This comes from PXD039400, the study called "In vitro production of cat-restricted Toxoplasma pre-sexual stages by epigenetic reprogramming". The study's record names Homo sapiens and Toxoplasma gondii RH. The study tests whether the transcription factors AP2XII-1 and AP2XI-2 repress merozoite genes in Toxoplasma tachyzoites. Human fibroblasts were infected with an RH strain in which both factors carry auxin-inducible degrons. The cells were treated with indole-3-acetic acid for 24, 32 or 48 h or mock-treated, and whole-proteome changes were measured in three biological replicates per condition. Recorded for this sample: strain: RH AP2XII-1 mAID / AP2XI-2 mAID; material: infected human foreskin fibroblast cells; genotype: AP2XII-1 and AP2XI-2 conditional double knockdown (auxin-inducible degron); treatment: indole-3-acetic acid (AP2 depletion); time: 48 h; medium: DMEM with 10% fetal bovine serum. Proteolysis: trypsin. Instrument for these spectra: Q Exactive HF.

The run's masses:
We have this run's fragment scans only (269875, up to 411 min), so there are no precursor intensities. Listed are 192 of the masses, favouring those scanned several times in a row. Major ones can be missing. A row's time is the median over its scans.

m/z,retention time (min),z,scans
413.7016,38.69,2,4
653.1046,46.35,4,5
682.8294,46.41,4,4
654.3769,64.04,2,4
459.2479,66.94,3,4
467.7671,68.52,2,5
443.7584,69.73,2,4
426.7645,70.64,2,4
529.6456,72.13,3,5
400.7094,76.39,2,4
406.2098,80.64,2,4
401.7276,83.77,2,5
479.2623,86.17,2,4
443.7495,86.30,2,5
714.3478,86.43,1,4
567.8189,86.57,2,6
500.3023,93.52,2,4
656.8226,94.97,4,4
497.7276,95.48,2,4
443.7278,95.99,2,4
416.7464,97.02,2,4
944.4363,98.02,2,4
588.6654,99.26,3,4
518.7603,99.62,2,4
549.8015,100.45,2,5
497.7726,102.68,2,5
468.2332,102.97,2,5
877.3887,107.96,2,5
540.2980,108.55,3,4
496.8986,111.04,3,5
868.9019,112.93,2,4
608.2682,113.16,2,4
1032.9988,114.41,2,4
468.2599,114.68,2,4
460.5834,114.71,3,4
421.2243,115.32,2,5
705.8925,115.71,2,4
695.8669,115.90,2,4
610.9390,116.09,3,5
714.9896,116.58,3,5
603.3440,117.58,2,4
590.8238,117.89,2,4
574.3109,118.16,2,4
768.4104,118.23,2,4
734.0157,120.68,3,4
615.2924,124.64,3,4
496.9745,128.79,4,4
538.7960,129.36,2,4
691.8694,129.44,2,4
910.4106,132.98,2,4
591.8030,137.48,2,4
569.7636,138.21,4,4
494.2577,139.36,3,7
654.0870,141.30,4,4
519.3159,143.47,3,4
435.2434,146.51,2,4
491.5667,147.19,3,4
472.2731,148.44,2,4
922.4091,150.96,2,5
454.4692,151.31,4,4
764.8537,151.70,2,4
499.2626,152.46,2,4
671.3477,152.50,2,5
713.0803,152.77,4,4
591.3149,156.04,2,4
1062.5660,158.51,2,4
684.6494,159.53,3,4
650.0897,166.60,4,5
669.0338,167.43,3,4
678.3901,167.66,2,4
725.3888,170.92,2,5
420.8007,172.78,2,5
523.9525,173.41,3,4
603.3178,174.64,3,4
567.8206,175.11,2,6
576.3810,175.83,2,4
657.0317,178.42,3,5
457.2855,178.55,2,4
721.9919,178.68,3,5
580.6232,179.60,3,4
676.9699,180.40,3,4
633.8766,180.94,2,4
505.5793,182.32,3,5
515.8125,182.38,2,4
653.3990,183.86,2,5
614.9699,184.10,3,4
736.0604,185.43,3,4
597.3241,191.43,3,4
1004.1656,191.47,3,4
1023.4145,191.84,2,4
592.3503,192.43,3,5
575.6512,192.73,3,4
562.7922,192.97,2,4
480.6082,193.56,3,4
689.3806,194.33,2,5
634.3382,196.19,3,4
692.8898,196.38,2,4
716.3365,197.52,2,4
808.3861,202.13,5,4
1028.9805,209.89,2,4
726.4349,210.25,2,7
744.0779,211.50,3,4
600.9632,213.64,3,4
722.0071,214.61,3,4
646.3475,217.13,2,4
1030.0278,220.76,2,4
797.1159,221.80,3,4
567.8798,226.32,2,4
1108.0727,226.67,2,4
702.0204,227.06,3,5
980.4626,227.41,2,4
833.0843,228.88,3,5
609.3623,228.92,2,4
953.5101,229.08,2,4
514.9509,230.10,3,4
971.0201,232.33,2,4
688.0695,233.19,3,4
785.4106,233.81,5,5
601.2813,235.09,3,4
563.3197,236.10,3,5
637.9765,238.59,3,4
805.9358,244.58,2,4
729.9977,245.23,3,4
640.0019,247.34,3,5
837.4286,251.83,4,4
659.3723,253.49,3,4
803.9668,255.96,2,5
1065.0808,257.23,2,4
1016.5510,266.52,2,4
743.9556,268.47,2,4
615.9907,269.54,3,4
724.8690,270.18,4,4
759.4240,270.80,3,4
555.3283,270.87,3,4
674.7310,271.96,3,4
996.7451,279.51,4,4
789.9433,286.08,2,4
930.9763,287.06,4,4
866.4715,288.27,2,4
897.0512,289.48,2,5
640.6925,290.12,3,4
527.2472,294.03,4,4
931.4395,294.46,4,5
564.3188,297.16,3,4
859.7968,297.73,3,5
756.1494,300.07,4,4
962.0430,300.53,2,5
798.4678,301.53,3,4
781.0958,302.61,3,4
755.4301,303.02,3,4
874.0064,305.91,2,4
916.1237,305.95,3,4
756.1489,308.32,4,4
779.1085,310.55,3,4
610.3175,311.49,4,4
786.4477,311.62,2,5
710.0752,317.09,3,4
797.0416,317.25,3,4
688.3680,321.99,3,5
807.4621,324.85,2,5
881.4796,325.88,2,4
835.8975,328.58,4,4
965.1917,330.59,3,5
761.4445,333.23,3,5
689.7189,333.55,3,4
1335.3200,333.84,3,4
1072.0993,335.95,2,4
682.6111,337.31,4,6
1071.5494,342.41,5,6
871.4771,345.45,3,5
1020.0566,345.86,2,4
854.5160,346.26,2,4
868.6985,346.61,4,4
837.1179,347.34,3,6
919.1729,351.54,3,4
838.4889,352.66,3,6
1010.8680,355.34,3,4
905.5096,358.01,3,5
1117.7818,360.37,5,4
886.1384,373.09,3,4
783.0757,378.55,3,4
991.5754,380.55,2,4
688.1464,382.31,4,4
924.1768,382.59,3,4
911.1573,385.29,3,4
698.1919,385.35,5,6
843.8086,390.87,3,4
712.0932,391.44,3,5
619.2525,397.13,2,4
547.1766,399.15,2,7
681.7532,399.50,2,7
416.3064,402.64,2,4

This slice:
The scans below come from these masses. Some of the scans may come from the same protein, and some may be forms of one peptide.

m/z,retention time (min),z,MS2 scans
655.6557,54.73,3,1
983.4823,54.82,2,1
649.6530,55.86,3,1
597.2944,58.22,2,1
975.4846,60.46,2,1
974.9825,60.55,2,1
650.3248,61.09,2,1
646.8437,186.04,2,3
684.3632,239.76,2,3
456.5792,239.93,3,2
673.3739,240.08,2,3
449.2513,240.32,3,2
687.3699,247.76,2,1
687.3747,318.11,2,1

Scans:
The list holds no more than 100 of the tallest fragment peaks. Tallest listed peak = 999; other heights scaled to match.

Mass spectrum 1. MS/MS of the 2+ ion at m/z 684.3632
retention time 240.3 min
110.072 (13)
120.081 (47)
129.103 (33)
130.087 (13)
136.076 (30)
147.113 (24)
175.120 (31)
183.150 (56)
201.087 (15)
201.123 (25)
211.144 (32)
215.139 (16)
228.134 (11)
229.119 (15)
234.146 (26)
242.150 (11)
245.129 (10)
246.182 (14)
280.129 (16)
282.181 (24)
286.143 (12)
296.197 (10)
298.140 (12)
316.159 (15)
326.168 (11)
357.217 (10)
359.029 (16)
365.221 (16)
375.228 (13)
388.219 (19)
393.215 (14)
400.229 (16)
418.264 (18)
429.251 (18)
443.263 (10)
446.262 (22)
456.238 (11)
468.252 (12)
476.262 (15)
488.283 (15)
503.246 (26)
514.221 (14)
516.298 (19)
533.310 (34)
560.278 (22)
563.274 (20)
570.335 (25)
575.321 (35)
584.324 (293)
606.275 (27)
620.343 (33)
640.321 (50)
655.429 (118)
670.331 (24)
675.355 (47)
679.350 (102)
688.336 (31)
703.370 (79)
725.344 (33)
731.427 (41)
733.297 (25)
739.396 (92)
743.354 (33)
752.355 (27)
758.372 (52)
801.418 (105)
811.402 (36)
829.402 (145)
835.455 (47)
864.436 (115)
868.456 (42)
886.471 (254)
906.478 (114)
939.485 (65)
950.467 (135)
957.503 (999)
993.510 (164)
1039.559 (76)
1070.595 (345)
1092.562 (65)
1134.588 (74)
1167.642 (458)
What it could be:
1) EAPIAFVAELASK and a sodium ion in place of a proton (+21.982 Da), position not fixed by the fragments | 90%
From: Protein disulfide-isomerase (BN1205_009420, A0A0F7UU04, Toxoplasma gondii)
Explained peaks: 120.08 = imm(F); 129.10 = y(1)-H2O; 130.09 = y(1)-NH3; 147.11 = y(1); 183.15 = internal PI-CO; 201.09 = b(2); 211.14 = internal PI; 234.15 = y(2); 280.13 = b(3)-H2O; 282.18 = internal API; 298.14 = b(3); 393.22 = b(4)-H2O; 418.26 = y(4); 429.25 = internal PIAF; 575.32 = y(11)-H2O^2; 584.32 = y(11)^2; 640.32 = y(6); 675.36 = parent-H2O^2; 739.40 = y(7); 868.46 = y(8)-H2O; 886.47 = y(8); 939.49 = y(9)-H2O; 950.47 = b(9); 957.50 = y(9); 1070.60 = y(10); 1134.59 = b(11); 1167.64 = y(11)

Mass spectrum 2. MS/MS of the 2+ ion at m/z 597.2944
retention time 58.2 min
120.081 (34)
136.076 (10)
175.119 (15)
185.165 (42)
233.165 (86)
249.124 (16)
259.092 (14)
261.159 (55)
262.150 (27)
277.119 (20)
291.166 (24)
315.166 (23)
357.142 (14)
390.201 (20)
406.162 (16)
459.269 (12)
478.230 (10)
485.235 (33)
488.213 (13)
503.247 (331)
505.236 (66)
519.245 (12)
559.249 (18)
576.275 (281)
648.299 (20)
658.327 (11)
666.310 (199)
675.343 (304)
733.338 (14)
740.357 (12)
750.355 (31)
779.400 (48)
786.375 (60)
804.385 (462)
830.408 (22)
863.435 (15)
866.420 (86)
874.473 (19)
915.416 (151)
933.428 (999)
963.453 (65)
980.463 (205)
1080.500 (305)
What it could be:
1) LFEEVANESR | 99%
From: Protein disulfide-isomerase (BN1205_009420, A0A0F7UU04, Toxoplasma gondii)
Explained peaks: 120.08 = imm(F); 175.12 = y(1); 233.17 = a(2); 249.12 = internal FE-CO; 259.09 = internal EE; 261.16 = b(2); 262.15 = y(2); 277.12 = internal FE; 390.20 = b(3); 406.16 = internal FEE; 488.21 = y(4)-NH3; 505.24 = y(4); 519.25 = b(4); 559.25 = y(5)-NH3; 576.28 = y(5); 675.34 = y(6); 786.38 = b(7)-NH3; 804.39 = y(7); 915.42 = b(8)-NH3; 933.43 = y(8); 1080.50 = y(9)

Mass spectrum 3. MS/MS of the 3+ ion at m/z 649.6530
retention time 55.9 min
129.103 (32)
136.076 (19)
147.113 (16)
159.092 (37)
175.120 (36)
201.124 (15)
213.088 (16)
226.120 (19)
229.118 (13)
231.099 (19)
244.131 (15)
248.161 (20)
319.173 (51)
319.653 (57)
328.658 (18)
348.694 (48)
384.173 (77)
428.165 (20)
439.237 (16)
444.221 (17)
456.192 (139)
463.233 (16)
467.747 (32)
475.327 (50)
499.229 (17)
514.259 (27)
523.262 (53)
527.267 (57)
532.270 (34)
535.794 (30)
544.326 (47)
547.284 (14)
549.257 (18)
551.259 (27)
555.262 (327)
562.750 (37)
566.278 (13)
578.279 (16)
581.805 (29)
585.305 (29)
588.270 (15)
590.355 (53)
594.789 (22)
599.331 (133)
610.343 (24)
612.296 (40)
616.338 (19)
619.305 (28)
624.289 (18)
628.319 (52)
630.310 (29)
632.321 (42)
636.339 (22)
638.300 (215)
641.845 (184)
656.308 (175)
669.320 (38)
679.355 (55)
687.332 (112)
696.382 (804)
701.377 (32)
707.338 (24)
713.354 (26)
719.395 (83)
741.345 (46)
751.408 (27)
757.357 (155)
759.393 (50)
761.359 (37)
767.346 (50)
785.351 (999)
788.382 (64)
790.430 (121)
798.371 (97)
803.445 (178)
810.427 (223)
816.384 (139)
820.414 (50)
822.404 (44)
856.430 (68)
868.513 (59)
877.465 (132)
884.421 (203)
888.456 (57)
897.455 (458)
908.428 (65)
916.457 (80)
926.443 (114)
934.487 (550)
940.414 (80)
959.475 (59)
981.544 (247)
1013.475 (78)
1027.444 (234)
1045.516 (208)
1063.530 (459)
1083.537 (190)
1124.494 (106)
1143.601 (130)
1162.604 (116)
What it could be:
1) M(ox)T(-h2o)GPAVTEVEGSAEDKVTK | 75%
2) M(ox)TGPAVT(-h2o)EVEGSAEDKVTK | 10%
Localization is not certain.
From: Protein disulfide-isomerase (BN1205_009420, A0A0F7UU04, Toxoplasma gondii)
Explained peaks (top candidate): 129.10 = y(1)-H2O; 147.11 = y(1); 201.12 = internal VT; 213.09 = internal TE-H2O; 226.12 = internal GPA; 229.12 = internal EV; 231.10 = internal TE; 244.13 = internal DK; 248.16 = y(2); 439.24 = y(8)^2; 456.19 = b(5); 467.75 = y(9)^2; 475.33 = y(4); 523.26 = y(10)-H2O^2; 527.27 = a(6); 532.27 = y(10)^2; 555.26 = b(6); 581.81 = y(11)^2; 590.36 = y(5); 628.32 = a(7); 638.30 = b(7)-H2O; 656.31 = b(7); 719.40 = y(6); 757.36 = a(8); 767.35 = b(8)-H2O; 785.35 = b(8); 790.43 = y(7); 856.43 = a(9); 877.47 = y(8); 884.42 = b(9); 934.49 = y(9); 1045.52 = y(10)-H2O; 1063.53 = y(10); 1162.60 = y(11)

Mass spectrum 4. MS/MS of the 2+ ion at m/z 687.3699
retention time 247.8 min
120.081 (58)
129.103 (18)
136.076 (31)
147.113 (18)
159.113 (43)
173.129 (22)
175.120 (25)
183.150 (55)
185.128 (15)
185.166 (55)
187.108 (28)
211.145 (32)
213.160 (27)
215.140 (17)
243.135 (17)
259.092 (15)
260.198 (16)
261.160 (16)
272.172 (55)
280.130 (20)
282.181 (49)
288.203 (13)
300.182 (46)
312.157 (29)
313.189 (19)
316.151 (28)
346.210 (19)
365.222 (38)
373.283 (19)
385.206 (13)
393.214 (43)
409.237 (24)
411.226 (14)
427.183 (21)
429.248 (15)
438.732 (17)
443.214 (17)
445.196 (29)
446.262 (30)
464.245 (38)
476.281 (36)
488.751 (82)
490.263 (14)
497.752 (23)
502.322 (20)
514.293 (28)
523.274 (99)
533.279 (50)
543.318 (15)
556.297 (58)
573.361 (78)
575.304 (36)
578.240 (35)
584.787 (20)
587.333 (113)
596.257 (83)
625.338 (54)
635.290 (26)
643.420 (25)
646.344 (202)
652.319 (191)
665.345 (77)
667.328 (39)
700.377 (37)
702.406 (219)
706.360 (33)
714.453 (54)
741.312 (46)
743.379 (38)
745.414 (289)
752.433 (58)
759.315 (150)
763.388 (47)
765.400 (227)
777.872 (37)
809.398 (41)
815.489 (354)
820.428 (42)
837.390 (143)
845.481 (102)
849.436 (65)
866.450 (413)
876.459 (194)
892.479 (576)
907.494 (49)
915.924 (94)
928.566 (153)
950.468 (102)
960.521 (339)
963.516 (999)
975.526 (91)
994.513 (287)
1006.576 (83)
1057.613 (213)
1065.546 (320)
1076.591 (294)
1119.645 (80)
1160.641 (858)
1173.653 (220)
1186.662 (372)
Against scan 1, this peptide measures about 6.01 Da heavier. Shared peaks include that scan's y(1). Moved by the same mass: that scan's y(6) to 646.34, y(7) to 745.41, y(8) to 892.48, y(9) to 963.52, y(10) to 1076.59.
What it could be:
1) EAPIAFVAELAS(fo)K | 85%
From: Protein disulfide-isomerase (BN1205_009420, A0A0F7UU04, Toxoplasma gondii)
Explained peaks: 120.08 = imm(F); 129.10 = y(1)-H2O; 147.11 = y(1); 280.13 = b(3)-H2O; 282.18 = internal API; 316.15 = y(3)-NH3; 385.21 = internal AELA; 393.21 = b(4)-H2O; 411.23 = b(4); 429.25 = internal PIAF; 446.26 = y(4); 575.30 = y(5); 587.33 = y(11)^2; 646.34 = y(6); 745.41 = y(7); 892.48 = y(8); 963.52 = y(9); 1076.59 = y(10); 1173.65 = y(11)

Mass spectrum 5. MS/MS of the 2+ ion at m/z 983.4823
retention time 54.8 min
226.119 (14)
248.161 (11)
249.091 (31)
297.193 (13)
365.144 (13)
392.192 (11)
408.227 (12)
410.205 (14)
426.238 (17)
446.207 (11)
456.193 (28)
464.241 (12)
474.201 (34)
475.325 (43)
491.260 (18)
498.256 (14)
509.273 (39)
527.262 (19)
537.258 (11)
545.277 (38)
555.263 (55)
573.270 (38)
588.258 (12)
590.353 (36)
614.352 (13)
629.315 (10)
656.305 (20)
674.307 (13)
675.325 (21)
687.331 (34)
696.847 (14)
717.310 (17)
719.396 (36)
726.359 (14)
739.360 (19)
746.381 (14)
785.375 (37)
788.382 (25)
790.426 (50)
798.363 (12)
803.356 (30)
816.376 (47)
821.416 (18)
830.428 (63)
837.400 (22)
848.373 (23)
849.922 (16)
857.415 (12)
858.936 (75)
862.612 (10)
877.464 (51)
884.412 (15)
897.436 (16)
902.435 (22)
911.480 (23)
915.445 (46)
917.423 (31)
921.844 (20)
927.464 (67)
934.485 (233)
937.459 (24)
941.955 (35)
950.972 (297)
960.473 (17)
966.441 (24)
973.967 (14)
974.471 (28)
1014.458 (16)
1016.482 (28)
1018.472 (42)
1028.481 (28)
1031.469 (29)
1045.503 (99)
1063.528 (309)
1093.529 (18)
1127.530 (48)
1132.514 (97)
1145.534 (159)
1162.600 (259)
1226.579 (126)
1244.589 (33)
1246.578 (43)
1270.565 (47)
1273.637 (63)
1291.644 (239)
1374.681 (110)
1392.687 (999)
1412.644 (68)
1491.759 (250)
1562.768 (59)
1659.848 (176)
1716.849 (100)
What it could be:
1) M(ox)TGPAVTEVEGSAEDKVTK as its M+1 isotope | 99%
From: Protein disulfide-isomerase (BN1205_009420, A0A0F7UU04, Toxoplasma gondii)
Explained peaks: 226.12 = internal GPA; 248.16 = y(2); 249.09 = b(2); 410.21 = b(5)-CH4SO; 446.21 = a(5); 456.19 = b(5)-H2O; 474.20 = b(5); 475.33 = y(4); 498.26 = internal PAVTE; 509.27 = b(6)-CH4SO; 545.28 = a(6); 555.26 = b(6)-H2O; 573.27 = b(6); 590.35 = y(5); 656.31 = b(7)-H2O; 696.85 = y(13)^2; 719.40 = y(6); 739.36 = b(8)-CH4SO; 746.38 = y(14)^2; 790.43 = y(7); 803.36 = b(8); 821.42 = y(16)-H2O^2; 830.43 = y(16)^2; 849.92 = y(17)-H2O^2; 858.94 = y(17)^2; 877.46 = y(8); 884.41 = b(9)-H2O; 902.44 = b(9); 934.49 = y(9); 973.97 = parent-H2O^2; 974.47 = parent-NH3^2; 1031.47 = b(10); 1045.50 = y(10)-H2O; 1063.53 = y(10); 1162.60 = y(11); 1246.58 = b(13); 1273.64 = y(12)-H2O; 1291.64 = y(12); 1374.68 = y(13)-H2O; 1392.69 = y(13); 1491.76 = y(14); 1659.85 = y(16); 1716.85 = y(17)

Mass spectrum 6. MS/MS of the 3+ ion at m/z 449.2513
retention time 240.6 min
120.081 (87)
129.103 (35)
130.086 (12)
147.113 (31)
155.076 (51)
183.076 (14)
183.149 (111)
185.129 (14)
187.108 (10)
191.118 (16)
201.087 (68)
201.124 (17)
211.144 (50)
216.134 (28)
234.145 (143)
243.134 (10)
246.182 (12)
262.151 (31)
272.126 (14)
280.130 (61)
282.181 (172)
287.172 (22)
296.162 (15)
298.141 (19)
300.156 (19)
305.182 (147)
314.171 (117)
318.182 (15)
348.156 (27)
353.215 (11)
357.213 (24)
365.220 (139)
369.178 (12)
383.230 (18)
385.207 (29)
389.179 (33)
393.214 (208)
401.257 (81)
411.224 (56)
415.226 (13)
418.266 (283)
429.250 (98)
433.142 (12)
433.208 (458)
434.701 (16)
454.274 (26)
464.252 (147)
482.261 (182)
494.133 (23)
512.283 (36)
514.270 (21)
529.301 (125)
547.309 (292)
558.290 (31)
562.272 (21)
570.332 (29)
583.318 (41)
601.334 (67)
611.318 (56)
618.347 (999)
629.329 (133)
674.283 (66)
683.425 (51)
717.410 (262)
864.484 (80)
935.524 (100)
Against scan 1, the neutral mass is about 21.98 Da lighter. Recurring here: that scan's b(2), b(3), y(1), y(2) and y(4). Shifted by that mass: that scan's y(6) to 618.35, y(7) to 717.41, y(8) to 864.48, y(9) to 935.52.
What it could be:
1) EAPIAFVAELASK | 99%
From: Protein disulfide-isomerase (BN1205_009420, A0A0F7UU04, Toxoplasma gondii)
Explained peaks: 120.08 = imm(F); 129.10 = y(1)-H2O; 130.09 = y(1)-NH3; 147.11 = y(1); 183.08 = b(2)-H2O; 183.15 = internal PI-CO; 185.13 = internal IA; 201.09 = b(2); 201.12 = y(4)-NH3^2; 211.14 = internal PI; 216.13 = y(2)-H2O; 234.15 = y(2); 243.13 = internal EL; 280.13 = b(3)-H2O; 282.18 = internal API; 287.17 = y(3)-H2O; 296.16 = internal AEL-H2O; 298.14 = b(3); 300.16 = internal VAE; 305.18 = y(3); 314.17 = internal AEL; 318.18 = internal AFV; 383.23 = a(4); 385.21 = internal AELA; 393.21 = b(4)-H2O; 411.22 = b(4); 418.27 = y(4); 429.25 = internal PIAF; 464.25 = b(5)-H2O; 482.26 = b(5); 529.30 = y(5)-H2O; 547.31 = y(5); 601.33 = a(6); 611.32 = b(6)-H2O; 618.35 = y(6); 629.33 = b(6); 717.41 = y(7); 864.48 = y(8); 935.52 = y(9)

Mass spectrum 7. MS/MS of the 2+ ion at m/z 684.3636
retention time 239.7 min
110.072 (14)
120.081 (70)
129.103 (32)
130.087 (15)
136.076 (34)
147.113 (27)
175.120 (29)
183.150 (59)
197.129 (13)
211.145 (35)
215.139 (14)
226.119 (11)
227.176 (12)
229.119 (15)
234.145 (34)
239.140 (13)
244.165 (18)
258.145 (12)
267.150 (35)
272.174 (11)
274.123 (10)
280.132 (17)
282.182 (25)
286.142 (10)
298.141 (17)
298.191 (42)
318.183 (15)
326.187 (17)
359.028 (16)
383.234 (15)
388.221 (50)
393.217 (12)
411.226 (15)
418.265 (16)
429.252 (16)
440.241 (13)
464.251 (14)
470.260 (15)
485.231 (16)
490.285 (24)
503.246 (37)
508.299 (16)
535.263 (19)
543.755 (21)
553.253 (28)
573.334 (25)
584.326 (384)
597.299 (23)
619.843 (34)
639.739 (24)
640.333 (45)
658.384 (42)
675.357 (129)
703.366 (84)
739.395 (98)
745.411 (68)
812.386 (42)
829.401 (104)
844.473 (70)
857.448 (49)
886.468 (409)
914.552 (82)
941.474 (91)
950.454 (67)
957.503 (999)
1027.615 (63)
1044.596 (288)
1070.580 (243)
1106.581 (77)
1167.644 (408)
The same precursor as scan 1. Recurring here: scan 1's y(4), y(6), y(7), y(8), y(9), y(10), y(11) and y(11)^2.
What it could be:
1) EAPIAFVAELASK plus a sodium ion in place of a proton (+21.982 Da), site not determined | 90%
From: Protein disulfide-isomerase (BN1205_009420, A0A0F7UU04, Toxoplasma gondii)
Explained peaks: 120.08 = imm(F); 129.10 = y(1)-H2O; 130.09 = y(1)-NH3; 147.11 = y(1); 183.15 = internal PI-CO; 211.15 = internal PI; 234.15 = y(2); 280.13 = b(3)-H2O; 282.18 = internal API; 298.14 = b(3); 318.18 = internal AFV; 393.22 = b(4)-H2O; 411.23 = b(4); 418.27 = y(4); 429.25 = internal PIAF; 464.25 = b(5)-H2O; 584.33 = y(11)^2; 619.84 = y(12)^2; 640.33 = y(6); 675.36 = parent-H2O^2; 739.40 = y(7); 886.47 = y(8); 950.45 = b(9); 957.50 = y(9); 1070.58 = y(10); 1167.64 = y(11)

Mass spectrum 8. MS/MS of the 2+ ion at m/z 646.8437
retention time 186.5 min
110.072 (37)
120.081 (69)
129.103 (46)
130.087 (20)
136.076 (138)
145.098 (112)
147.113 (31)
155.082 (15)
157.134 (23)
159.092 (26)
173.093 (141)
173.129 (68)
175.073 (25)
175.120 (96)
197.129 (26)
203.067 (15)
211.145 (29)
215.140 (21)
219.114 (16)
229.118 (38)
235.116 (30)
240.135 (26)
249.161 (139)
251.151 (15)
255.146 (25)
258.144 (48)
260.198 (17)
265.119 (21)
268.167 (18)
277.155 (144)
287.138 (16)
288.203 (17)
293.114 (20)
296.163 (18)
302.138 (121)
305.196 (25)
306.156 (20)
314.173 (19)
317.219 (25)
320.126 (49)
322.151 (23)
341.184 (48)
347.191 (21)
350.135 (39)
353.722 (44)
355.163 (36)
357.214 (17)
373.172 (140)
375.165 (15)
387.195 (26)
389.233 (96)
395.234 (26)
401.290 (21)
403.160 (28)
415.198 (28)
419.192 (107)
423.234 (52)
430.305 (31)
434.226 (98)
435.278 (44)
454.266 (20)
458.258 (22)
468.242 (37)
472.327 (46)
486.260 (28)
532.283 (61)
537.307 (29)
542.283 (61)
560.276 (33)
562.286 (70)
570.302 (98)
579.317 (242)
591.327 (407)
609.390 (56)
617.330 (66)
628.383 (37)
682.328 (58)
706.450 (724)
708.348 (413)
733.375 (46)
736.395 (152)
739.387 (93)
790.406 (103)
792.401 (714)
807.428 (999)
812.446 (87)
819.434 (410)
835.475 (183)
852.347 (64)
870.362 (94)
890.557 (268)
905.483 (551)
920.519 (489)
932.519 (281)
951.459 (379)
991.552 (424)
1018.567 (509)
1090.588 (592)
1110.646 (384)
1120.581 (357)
What it could be:
1) TAEAIVEW(kyn)IEK | 90%
From: Protein disulfide-isomerase (BN1205_009420, A0A0F7UU04, Toxoplasma gondii)
Explained peaks: 129.10 = y(1)-H2O; 130.09 = y(1)-NH3; 145.10 = a(2); 147.11 = y(1); 155.08 = b(2)-H2O; 159.09 = imm(W); 173.09 = b(2); 258.14 = y(2)-H2O; 296.16 = internal EAI-H2O; 302.14 = b(3); 314.17 = internal EAI; 355.16 = b(4)-H2O; 373.17 = b(4); 389.23 = y(3); 419.19 = internal VEW(kyn); 468.24 = b(5)-H2O; 486.26 = b(5); 562.29 = y(4)-NH3; 579.32 = y(4); 708.35 = y(5); 790.41 = y(6)-NH3; 807.43 = y(6); 920.52 = y(7); 991.55 = y(8); 1120.58 = y(9)

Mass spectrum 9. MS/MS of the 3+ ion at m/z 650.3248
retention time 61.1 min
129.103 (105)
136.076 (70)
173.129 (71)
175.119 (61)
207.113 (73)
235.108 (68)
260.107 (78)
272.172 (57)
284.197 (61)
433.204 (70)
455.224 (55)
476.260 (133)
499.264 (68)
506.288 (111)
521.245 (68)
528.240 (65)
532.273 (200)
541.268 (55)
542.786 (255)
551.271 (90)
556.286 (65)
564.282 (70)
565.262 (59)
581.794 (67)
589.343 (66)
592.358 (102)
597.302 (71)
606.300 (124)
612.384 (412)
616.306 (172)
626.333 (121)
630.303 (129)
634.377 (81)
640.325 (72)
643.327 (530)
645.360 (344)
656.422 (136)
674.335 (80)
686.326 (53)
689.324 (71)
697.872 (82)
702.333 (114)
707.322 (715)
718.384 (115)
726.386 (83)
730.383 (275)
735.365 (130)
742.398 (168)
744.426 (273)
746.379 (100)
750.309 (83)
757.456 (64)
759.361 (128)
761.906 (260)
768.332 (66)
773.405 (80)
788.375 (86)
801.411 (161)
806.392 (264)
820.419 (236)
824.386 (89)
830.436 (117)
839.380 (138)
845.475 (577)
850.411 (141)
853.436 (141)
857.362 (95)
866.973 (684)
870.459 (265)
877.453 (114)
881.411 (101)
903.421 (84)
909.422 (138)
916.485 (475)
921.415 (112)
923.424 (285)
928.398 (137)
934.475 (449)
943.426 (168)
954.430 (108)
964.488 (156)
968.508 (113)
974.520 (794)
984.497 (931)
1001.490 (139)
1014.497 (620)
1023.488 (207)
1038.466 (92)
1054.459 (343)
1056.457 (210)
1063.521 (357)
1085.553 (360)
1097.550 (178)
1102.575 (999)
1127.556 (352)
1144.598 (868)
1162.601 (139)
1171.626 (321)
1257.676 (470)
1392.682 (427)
What it could be:
1) MTGPAVTEVEGSAEDKVTK | 90%
From: Protein disulfide-isomerase (BN1205_009420, A0A0F7UU04, Toxoplasma gondii)
Explained peaks: 129.10 = y(1)-H2O; 532.27 = y(10)^2; 581.79 = y(11)^2; 640.33 = b(7)-H2O; 746.38 = y(14)^2; 773.41 = y(7)-NH3; 830.44 = y(16)^2; 850.41 = y(17)-NH3^2; 877.45 = y(8); 916.49 = y(9)-H2O; 934.48 = y(9); 1063.52 = y(10); 1144.60 = y(11)-H2O; 1162.60 = y(11); 1392.68 = y(13)

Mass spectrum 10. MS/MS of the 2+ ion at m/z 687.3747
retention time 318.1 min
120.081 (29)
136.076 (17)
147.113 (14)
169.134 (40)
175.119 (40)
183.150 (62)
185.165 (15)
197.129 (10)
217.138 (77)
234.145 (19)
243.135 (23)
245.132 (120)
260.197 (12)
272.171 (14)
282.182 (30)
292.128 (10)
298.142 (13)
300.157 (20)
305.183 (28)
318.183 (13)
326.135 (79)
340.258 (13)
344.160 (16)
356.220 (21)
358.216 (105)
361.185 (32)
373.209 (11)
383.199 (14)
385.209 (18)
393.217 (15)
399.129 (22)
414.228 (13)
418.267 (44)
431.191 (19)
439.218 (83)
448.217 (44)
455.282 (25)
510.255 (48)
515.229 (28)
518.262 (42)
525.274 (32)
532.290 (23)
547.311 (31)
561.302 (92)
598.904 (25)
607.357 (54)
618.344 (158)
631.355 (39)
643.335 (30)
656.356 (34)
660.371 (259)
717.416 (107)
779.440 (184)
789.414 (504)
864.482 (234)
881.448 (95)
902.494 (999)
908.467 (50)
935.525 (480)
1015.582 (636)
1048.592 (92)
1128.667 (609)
Relative to scan 6, this peptide measures about 28.00 Da heavier. Recurring here: that scan's y(2), y(3), y(4), y(5), y(6), y(7), y(8) and y(9). Shifted by that mass: scan 6's b(3) to 326.14, b(4) to 439.22, b(5) to 510.26.
What it could be:
1) (fo)-EAPIAFVAELASK | 90%
From: Protein disulfide-isomerase (BN1205_009420, A0A0F7UU04, Toxoplasma gondii)
Explained peaks: 120.08 = imm(F); 147.11 = y(1); 234.15 = y(2); 282.18 = internal API; 298.14 = a(3); 300.16 = internal VAE; 305.18 = y(3); 318.18 = internal AFV; 326.14 = b(3); 385.21 = internal AELA; 418.27 = y(4); 439.22 = b(4); 510.26 = b(5); 547.31 = y(5); 618.34 = y(6); 717.42 = y(7); 864.48 = y(8); 935.53 = y(9); 1048.59 = y(10)

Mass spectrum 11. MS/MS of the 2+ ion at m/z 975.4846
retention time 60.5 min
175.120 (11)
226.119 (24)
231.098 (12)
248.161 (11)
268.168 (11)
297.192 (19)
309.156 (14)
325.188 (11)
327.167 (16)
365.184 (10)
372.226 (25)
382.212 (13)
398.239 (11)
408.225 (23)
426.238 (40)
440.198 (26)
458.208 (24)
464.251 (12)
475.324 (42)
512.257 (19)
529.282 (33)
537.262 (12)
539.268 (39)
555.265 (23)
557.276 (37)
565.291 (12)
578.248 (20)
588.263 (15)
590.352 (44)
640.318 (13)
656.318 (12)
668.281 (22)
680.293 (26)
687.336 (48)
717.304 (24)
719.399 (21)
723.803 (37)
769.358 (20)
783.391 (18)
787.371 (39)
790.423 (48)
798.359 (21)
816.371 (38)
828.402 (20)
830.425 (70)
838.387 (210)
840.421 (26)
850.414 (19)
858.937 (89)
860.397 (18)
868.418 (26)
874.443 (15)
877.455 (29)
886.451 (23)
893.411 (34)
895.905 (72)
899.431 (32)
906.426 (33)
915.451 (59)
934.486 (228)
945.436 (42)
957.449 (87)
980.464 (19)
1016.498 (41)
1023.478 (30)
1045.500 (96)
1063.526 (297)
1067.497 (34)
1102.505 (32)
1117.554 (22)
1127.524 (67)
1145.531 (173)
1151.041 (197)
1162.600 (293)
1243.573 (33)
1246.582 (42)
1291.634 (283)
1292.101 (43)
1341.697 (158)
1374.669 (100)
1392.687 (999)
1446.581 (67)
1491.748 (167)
What it could be:
1) MTGPAVTEVEGSAEDKVTK as its M+1 isotope | 99%
From: Protein disulfide-isomerase (BN1205_009420, A0A0F7UU04, Toxoplasma gondii)
Explained peaks: 226.12 = internal GPA; 231.10 = internal TE; 248.16 = y(2); 268.17 = internal PAV; 325.19 = internal GPAV; 327.17 = internal TGPA; 440.20 = b(5)-H2O; 458.21 = b(5); 475.32 = y(4); 529.28 = a(6); 539.27 = b(6)-H2O; 557.28 = b(6); 590.35 = y(5); 640.32 = b(7)-H2O; 719.40 = y(6); 769.36 = b(8)-H2O; 787.37 = b(8); 790.42 = y(7); 830.43 = y(16)^2; 850.41 = y(17)-NH3^2; 858.94 = y(17)^2; 868.42 = b(9)-H2O; 877.46 = y(8); 893.41 = b(18)-NH3^2; 934.49 = y(9); 1063.53 = y(10); 1162.60 = y(11); 1291.63 = y(12); 1374.67 = y(13)-H2O; 1392.69 = y(13); 1491.75 = y(14)

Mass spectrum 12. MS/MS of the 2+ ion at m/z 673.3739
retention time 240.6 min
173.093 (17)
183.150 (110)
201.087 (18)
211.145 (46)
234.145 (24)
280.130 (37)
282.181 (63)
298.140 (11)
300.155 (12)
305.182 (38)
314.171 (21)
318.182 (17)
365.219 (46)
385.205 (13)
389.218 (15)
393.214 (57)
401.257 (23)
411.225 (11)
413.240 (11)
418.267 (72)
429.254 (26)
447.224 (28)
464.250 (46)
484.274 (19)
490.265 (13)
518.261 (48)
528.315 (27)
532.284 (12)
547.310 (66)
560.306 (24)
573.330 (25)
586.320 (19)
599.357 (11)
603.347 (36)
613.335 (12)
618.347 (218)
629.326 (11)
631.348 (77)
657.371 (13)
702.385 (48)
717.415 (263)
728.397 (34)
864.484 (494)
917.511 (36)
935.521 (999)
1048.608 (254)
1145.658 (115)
The same neutral mass as scan 6, at another charge and at about the same time. The peaks in common include that scan's y(2), y(3), y(4), y(5), y(6), y(7), y(8) and y(9).
What it could be:
1) EAPIAFVAELASK | 99%
From: Protein disulfide-isomerase (BN1205_009420, A0A0F7UU04, Toxoplasma gondii)
Explained peaks: 173.09 = a(2); 183.15 = internal PI-CO; 201.09 = b(2); 211.15 = internal PI; 234.15 = y(2); 280.13 = b(3)-H2O; 282.18 = internal API; 298.14 = b(3); 300.16 = internal VAE; 305.18 = y(3); 314.17 = internal AEL; 318.18 = internal AFV; 389.22 = internal AFVA; 393.21 = b(4)-H2O; 411.23 = b(4); 413.24 = internal VAEL; 418.27 = y(4); 429.25 = internal PIAF; 447.22 = internal FVAE; 464.25 = b(5)-H2O; 528.32 = internal PIAFV; 547.31 = y(5); 573.33 = y(11)^2; 599.36 = internal PIAFVA; 618.35 = y(6); 629.33 = b(6); 717.42 = y(7); 728.40 = b(7); 864.48 = y(8); 917.51 = y(9)-H2O; 935.52 = y(9); 1048.61 = y(10); 1145.66 = y(11)

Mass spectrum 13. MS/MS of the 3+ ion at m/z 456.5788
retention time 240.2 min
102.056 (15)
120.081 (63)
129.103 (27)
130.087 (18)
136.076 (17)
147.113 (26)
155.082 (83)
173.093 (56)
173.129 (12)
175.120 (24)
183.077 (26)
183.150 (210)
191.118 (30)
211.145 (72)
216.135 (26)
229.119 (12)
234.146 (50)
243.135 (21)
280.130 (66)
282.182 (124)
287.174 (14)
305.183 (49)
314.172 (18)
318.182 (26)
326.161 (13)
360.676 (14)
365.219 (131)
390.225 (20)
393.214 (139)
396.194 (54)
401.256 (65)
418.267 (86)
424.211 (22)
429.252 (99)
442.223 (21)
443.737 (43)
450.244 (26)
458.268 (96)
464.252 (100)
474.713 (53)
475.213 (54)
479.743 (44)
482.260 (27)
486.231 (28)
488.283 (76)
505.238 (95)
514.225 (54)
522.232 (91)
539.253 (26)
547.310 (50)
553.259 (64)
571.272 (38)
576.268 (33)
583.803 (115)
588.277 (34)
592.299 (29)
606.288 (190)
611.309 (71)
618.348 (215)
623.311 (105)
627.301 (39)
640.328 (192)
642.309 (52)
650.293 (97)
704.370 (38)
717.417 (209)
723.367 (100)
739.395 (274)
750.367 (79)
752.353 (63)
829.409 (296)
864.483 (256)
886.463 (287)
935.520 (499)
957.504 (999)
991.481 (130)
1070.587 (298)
Same neutral mass and time as scan 1, whose y(2), y(4), y(6), y(7), y(8), y(9) and y(10) recur. So it is probably the same peptide, though this scan can't settle it alone.
What it could be: unidentified

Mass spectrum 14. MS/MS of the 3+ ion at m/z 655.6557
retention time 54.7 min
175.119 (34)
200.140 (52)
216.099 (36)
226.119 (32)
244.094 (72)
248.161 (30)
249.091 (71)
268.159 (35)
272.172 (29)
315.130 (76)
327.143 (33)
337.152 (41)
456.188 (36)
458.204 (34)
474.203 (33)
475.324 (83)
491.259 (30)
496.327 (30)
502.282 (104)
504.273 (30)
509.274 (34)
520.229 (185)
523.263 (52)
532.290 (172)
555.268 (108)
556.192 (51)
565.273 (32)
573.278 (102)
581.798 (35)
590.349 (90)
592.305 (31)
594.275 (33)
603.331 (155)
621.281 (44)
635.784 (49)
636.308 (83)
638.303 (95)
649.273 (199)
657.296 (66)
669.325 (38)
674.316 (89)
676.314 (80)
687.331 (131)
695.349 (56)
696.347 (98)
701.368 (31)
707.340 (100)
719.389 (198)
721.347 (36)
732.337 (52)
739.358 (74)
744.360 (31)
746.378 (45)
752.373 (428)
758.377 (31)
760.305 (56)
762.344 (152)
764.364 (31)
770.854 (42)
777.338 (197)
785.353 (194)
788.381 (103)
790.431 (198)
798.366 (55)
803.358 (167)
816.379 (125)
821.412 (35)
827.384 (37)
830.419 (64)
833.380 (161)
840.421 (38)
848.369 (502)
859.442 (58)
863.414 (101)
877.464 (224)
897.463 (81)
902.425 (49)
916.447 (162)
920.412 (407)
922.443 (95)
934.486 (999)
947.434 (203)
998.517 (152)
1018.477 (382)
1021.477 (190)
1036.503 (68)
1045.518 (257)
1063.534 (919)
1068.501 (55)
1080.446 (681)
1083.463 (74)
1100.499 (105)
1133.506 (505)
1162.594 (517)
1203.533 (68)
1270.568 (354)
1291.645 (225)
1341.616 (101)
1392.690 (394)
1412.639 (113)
Relative to scan 9, this peptide measures about 15.99 Da heavier. Recurring here: scan 9's y(8), y(9), y(10), y(11), y(11)^2, y(13), y(14)^2 and y(16)^2.
What it could be:
1) M(ox)TGPAVTEVEGSAEDKVTK | 99%
From: Protein disulfide-isomerase (BN1205_009420, A0A0F7UU04, Toxoplasma gondii)
Explained peaks: 216.10 = internal GSA; 226.12 = internal GPA; 248.16 = y(2); 249.09 = b(2); 456.19 = b(5)-H2O; 474.20 = b(5); 475.32 = y(4); 509.27 = b(6)-CH4SO; 523.26 = y(10)-H2O^2; 555.27 = b(6)-H2O; 573.28 = b(6); 581.80 = y(11)^2; 590.35 = y(5); 674.32 = b(7); 719.39 = y(6); 739.36 = b(8)-CH4SO; 746.38 = y(14)^2; 785.35 = b(8)-H2O; 790.43 = y(7); 803.36 = b(8); 821.41 = y(16)-H2O^2; 830.42 = y(16)^2; 859.44 = y(8)-H2O; 877.46 = y(8); 902.43 = b(9); 934.49 = y(9); 1045.52 = y(10)-H2O; 1063.53 = y(10); 1162.59 = y(11); 1291.65 = y(12); 1392.69 = y(13)

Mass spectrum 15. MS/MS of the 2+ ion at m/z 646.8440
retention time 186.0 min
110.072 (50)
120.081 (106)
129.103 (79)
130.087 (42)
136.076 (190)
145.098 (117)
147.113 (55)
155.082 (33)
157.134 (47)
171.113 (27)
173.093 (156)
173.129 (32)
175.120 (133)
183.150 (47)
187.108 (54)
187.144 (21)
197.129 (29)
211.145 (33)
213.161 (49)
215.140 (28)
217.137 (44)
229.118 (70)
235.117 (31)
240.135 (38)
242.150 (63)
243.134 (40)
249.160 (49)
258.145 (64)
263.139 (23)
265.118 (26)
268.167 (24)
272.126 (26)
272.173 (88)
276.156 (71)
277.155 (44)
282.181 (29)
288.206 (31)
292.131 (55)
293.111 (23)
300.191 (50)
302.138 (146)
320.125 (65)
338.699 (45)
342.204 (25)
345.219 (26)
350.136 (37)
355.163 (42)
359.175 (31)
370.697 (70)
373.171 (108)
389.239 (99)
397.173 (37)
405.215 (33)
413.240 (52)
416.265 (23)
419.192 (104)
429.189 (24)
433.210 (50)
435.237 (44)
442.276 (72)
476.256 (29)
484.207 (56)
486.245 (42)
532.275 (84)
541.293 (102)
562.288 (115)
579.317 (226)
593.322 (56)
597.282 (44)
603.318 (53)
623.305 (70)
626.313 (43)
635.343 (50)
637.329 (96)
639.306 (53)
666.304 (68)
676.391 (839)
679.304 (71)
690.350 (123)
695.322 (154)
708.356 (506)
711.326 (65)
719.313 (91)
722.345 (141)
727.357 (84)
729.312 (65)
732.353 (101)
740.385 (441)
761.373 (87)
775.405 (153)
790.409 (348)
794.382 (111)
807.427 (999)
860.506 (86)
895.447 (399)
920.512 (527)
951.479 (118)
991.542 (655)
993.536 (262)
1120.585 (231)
The same precursor as scan 8. The peaks in common include scan 8's y(1), y(3), y(4), y(5), y(6), y(7), y(8) and y(9).
What it could be:
1) TAEAIVEW(kyn)IEK | 90%
From: Protein disulfide-isomerase (BN1205_009420, A0A0F7UU04, Toxoplasma gondii)
Explained peaks: 129.10 = y(1)-H2O; 130.09 = y(1)-NH3; 145.10 = a(2); 147.11 = y(1); 155.08 = b(2)-H2O; 173.09 = b(2); 213.16 = internal IV; 215.14 = internal IE-CO; 229.12 = internal VE; 243.13 = internal IE; 258.15 = y(2)-H2O; 272.13 = internal AEA; 276.16 = y(2); 292.13 = internal EW(kyn)-CO; 302.14 = b(3); 320.13 = internal EW(kyn); 342.20 = internal IVE; 355.16 = b(4)-H2O; 373.17 = b(4); 389.24 = y(3); 413.24 = internal EAIV; 419.19 = internal VEW(kyn); 433.21 = internal EW(kyn)I; 532.28 = internal IVEW(kyn); 562.29 = y(4)-NH3; 579.32 = y(4); 690.35 = y(5)-H2O; 708.36 = y(5); 790.41 = y(6)-NH3; 807.43 = y(6); 920.51 = y(7); 991.54 = y(8); 1120.59 = y(9)

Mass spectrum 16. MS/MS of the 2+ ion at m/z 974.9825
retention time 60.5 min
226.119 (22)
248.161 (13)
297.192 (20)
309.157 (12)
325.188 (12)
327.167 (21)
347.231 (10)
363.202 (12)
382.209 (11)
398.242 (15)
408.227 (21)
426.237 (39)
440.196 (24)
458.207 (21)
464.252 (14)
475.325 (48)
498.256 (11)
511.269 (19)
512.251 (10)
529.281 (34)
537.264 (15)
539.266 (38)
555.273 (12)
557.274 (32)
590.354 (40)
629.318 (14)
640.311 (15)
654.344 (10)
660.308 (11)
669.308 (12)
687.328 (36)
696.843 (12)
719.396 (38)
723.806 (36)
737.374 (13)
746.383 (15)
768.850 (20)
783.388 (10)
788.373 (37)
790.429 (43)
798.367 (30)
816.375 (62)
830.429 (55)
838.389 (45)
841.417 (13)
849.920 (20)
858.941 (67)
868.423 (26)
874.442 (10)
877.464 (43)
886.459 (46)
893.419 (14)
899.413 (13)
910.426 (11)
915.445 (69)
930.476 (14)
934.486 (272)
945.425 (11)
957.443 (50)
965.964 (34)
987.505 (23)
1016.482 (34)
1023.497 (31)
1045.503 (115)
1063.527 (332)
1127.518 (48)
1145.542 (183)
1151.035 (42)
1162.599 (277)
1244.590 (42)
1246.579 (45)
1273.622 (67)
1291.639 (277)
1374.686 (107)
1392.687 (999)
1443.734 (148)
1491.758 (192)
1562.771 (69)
The same neutral mass as scan 9, at another charge. Shared peaks include that scan's y(8), y(9), y(10), y(11), y(13), y(14)^2 and y(16)^2.
What it could be:
1) MTGPAVTEVEGSAEDKVTK | 99%
From: Protein disulfide-isomerase (BN1205_009420, A0A0F7UU04, Toxoplasma gondii)
Explained peaks: 226.12 = internal GPA; 248.16 = y(2); 325.19 = internal GPAV; 327.17 = internal TGPA; 347.23 = y(3); 440.20 = b(5)-H2O; 458.21 = b(5); 475.33 = y(4); 498.26 = internal PAVTE; 529.28 = a(6); 539.27 = b(6)-H2O; 557.27 = b(6); 590.35 = y(5); 640.31 = b(7)-H2O; 696.84 = y(13)^2; 719.40 = y(6); 737.37 = y(14)-H2O^2; 746.38 = y(14)^2; 790.43 = y(7); 830.43 = y(16)^2; 858.94 = y(17)^2; 868.42 = b(9)-H2O; 877.46 = y(8); 893.42 = b(18)-NH3^2; 934.49 = y(9); 1063.53 = y(10); 1162.60 = y(11); 1273.62 = y(12)-H2O; 1291.64 = y(12); 1374.69 = y(13)-H2O; 1392.69 = y(13); 1491.76 = y(14)

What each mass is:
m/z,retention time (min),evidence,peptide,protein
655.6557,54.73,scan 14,M(ox)TGPAVTEVEGSAEDKVTK,Protein disulfide-isomerase (A0A0F7UU04)
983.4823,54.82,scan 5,M(ox)TGPAVTEVEGSAEDKVTK as its M+1 isotope,Protein disulfide-isomerase (A0A0F7UU04)
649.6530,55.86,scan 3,M(ox)T(-h2o)GPAVTEVEGSAEDKVTK (site uncertain),Protein disulfide-isomerase (A0A0F7UU04)
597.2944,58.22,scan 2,LFEEVANESR,Protein disulfide-isomerase (A0A0F7UU04)
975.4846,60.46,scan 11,MTGPAVTEVEGSAEDKVTK as its M+1 isotope,Protein disulfide-isomerase (A0A0F7UU04)
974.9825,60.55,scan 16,MTGPAVTEVEGSAEDKVTK,Protein disulfide-isomerase (A0A0F7UU04)
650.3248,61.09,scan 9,MTGPAVTEVEGSAEDKVTK,Protein disulfide-isomerase (A0A0F7UU04)
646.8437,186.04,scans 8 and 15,TAEAIVEW(kyn)IEK,Protein disulfide-isomerase (A0A0F7UU04)
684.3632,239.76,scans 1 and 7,EAPIAFVAELASK with a sodium ion in place of a proton (+21.982 Da); the site is not settled,Protein disulfide-isomerase (A0A0F7UU04)
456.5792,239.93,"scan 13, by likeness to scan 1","EAPIAFVAELASK, carrying a sodium ion in place of a proton (+21.982 Da) at an undetermined site",Protein disulfide-isomerase (A0A0F7UU04)
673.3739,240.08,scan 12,EAPIAFVAELASK,Protein disulfide-isomerase (A0A0F7UU04)
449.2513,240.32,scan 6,EAPIAFVAELASK,Protein disulfide-isomerase (A0A0F7UU04)
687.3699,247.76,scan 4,EAPIAFVAELAS(fo)K,Protein disulfide-isomerase (A0A0F7UU04)
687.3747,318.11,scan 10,(fo)-EAPIAFVAELASK,Protein disulfide-isomerase (A0A0F7UU04)

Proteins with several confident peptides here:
- Scans 1, 2, 3, 4, 5, 6, 7, 8, 9, 10, 11, 12, 14, 15 and 16: 4 peptides of Protein disulfide-isomerase (BN1205_009420, A0A0F7UU04, Toxoplasma gondii). These scans cover residues 121-163 and 170-179 of its 471 residues.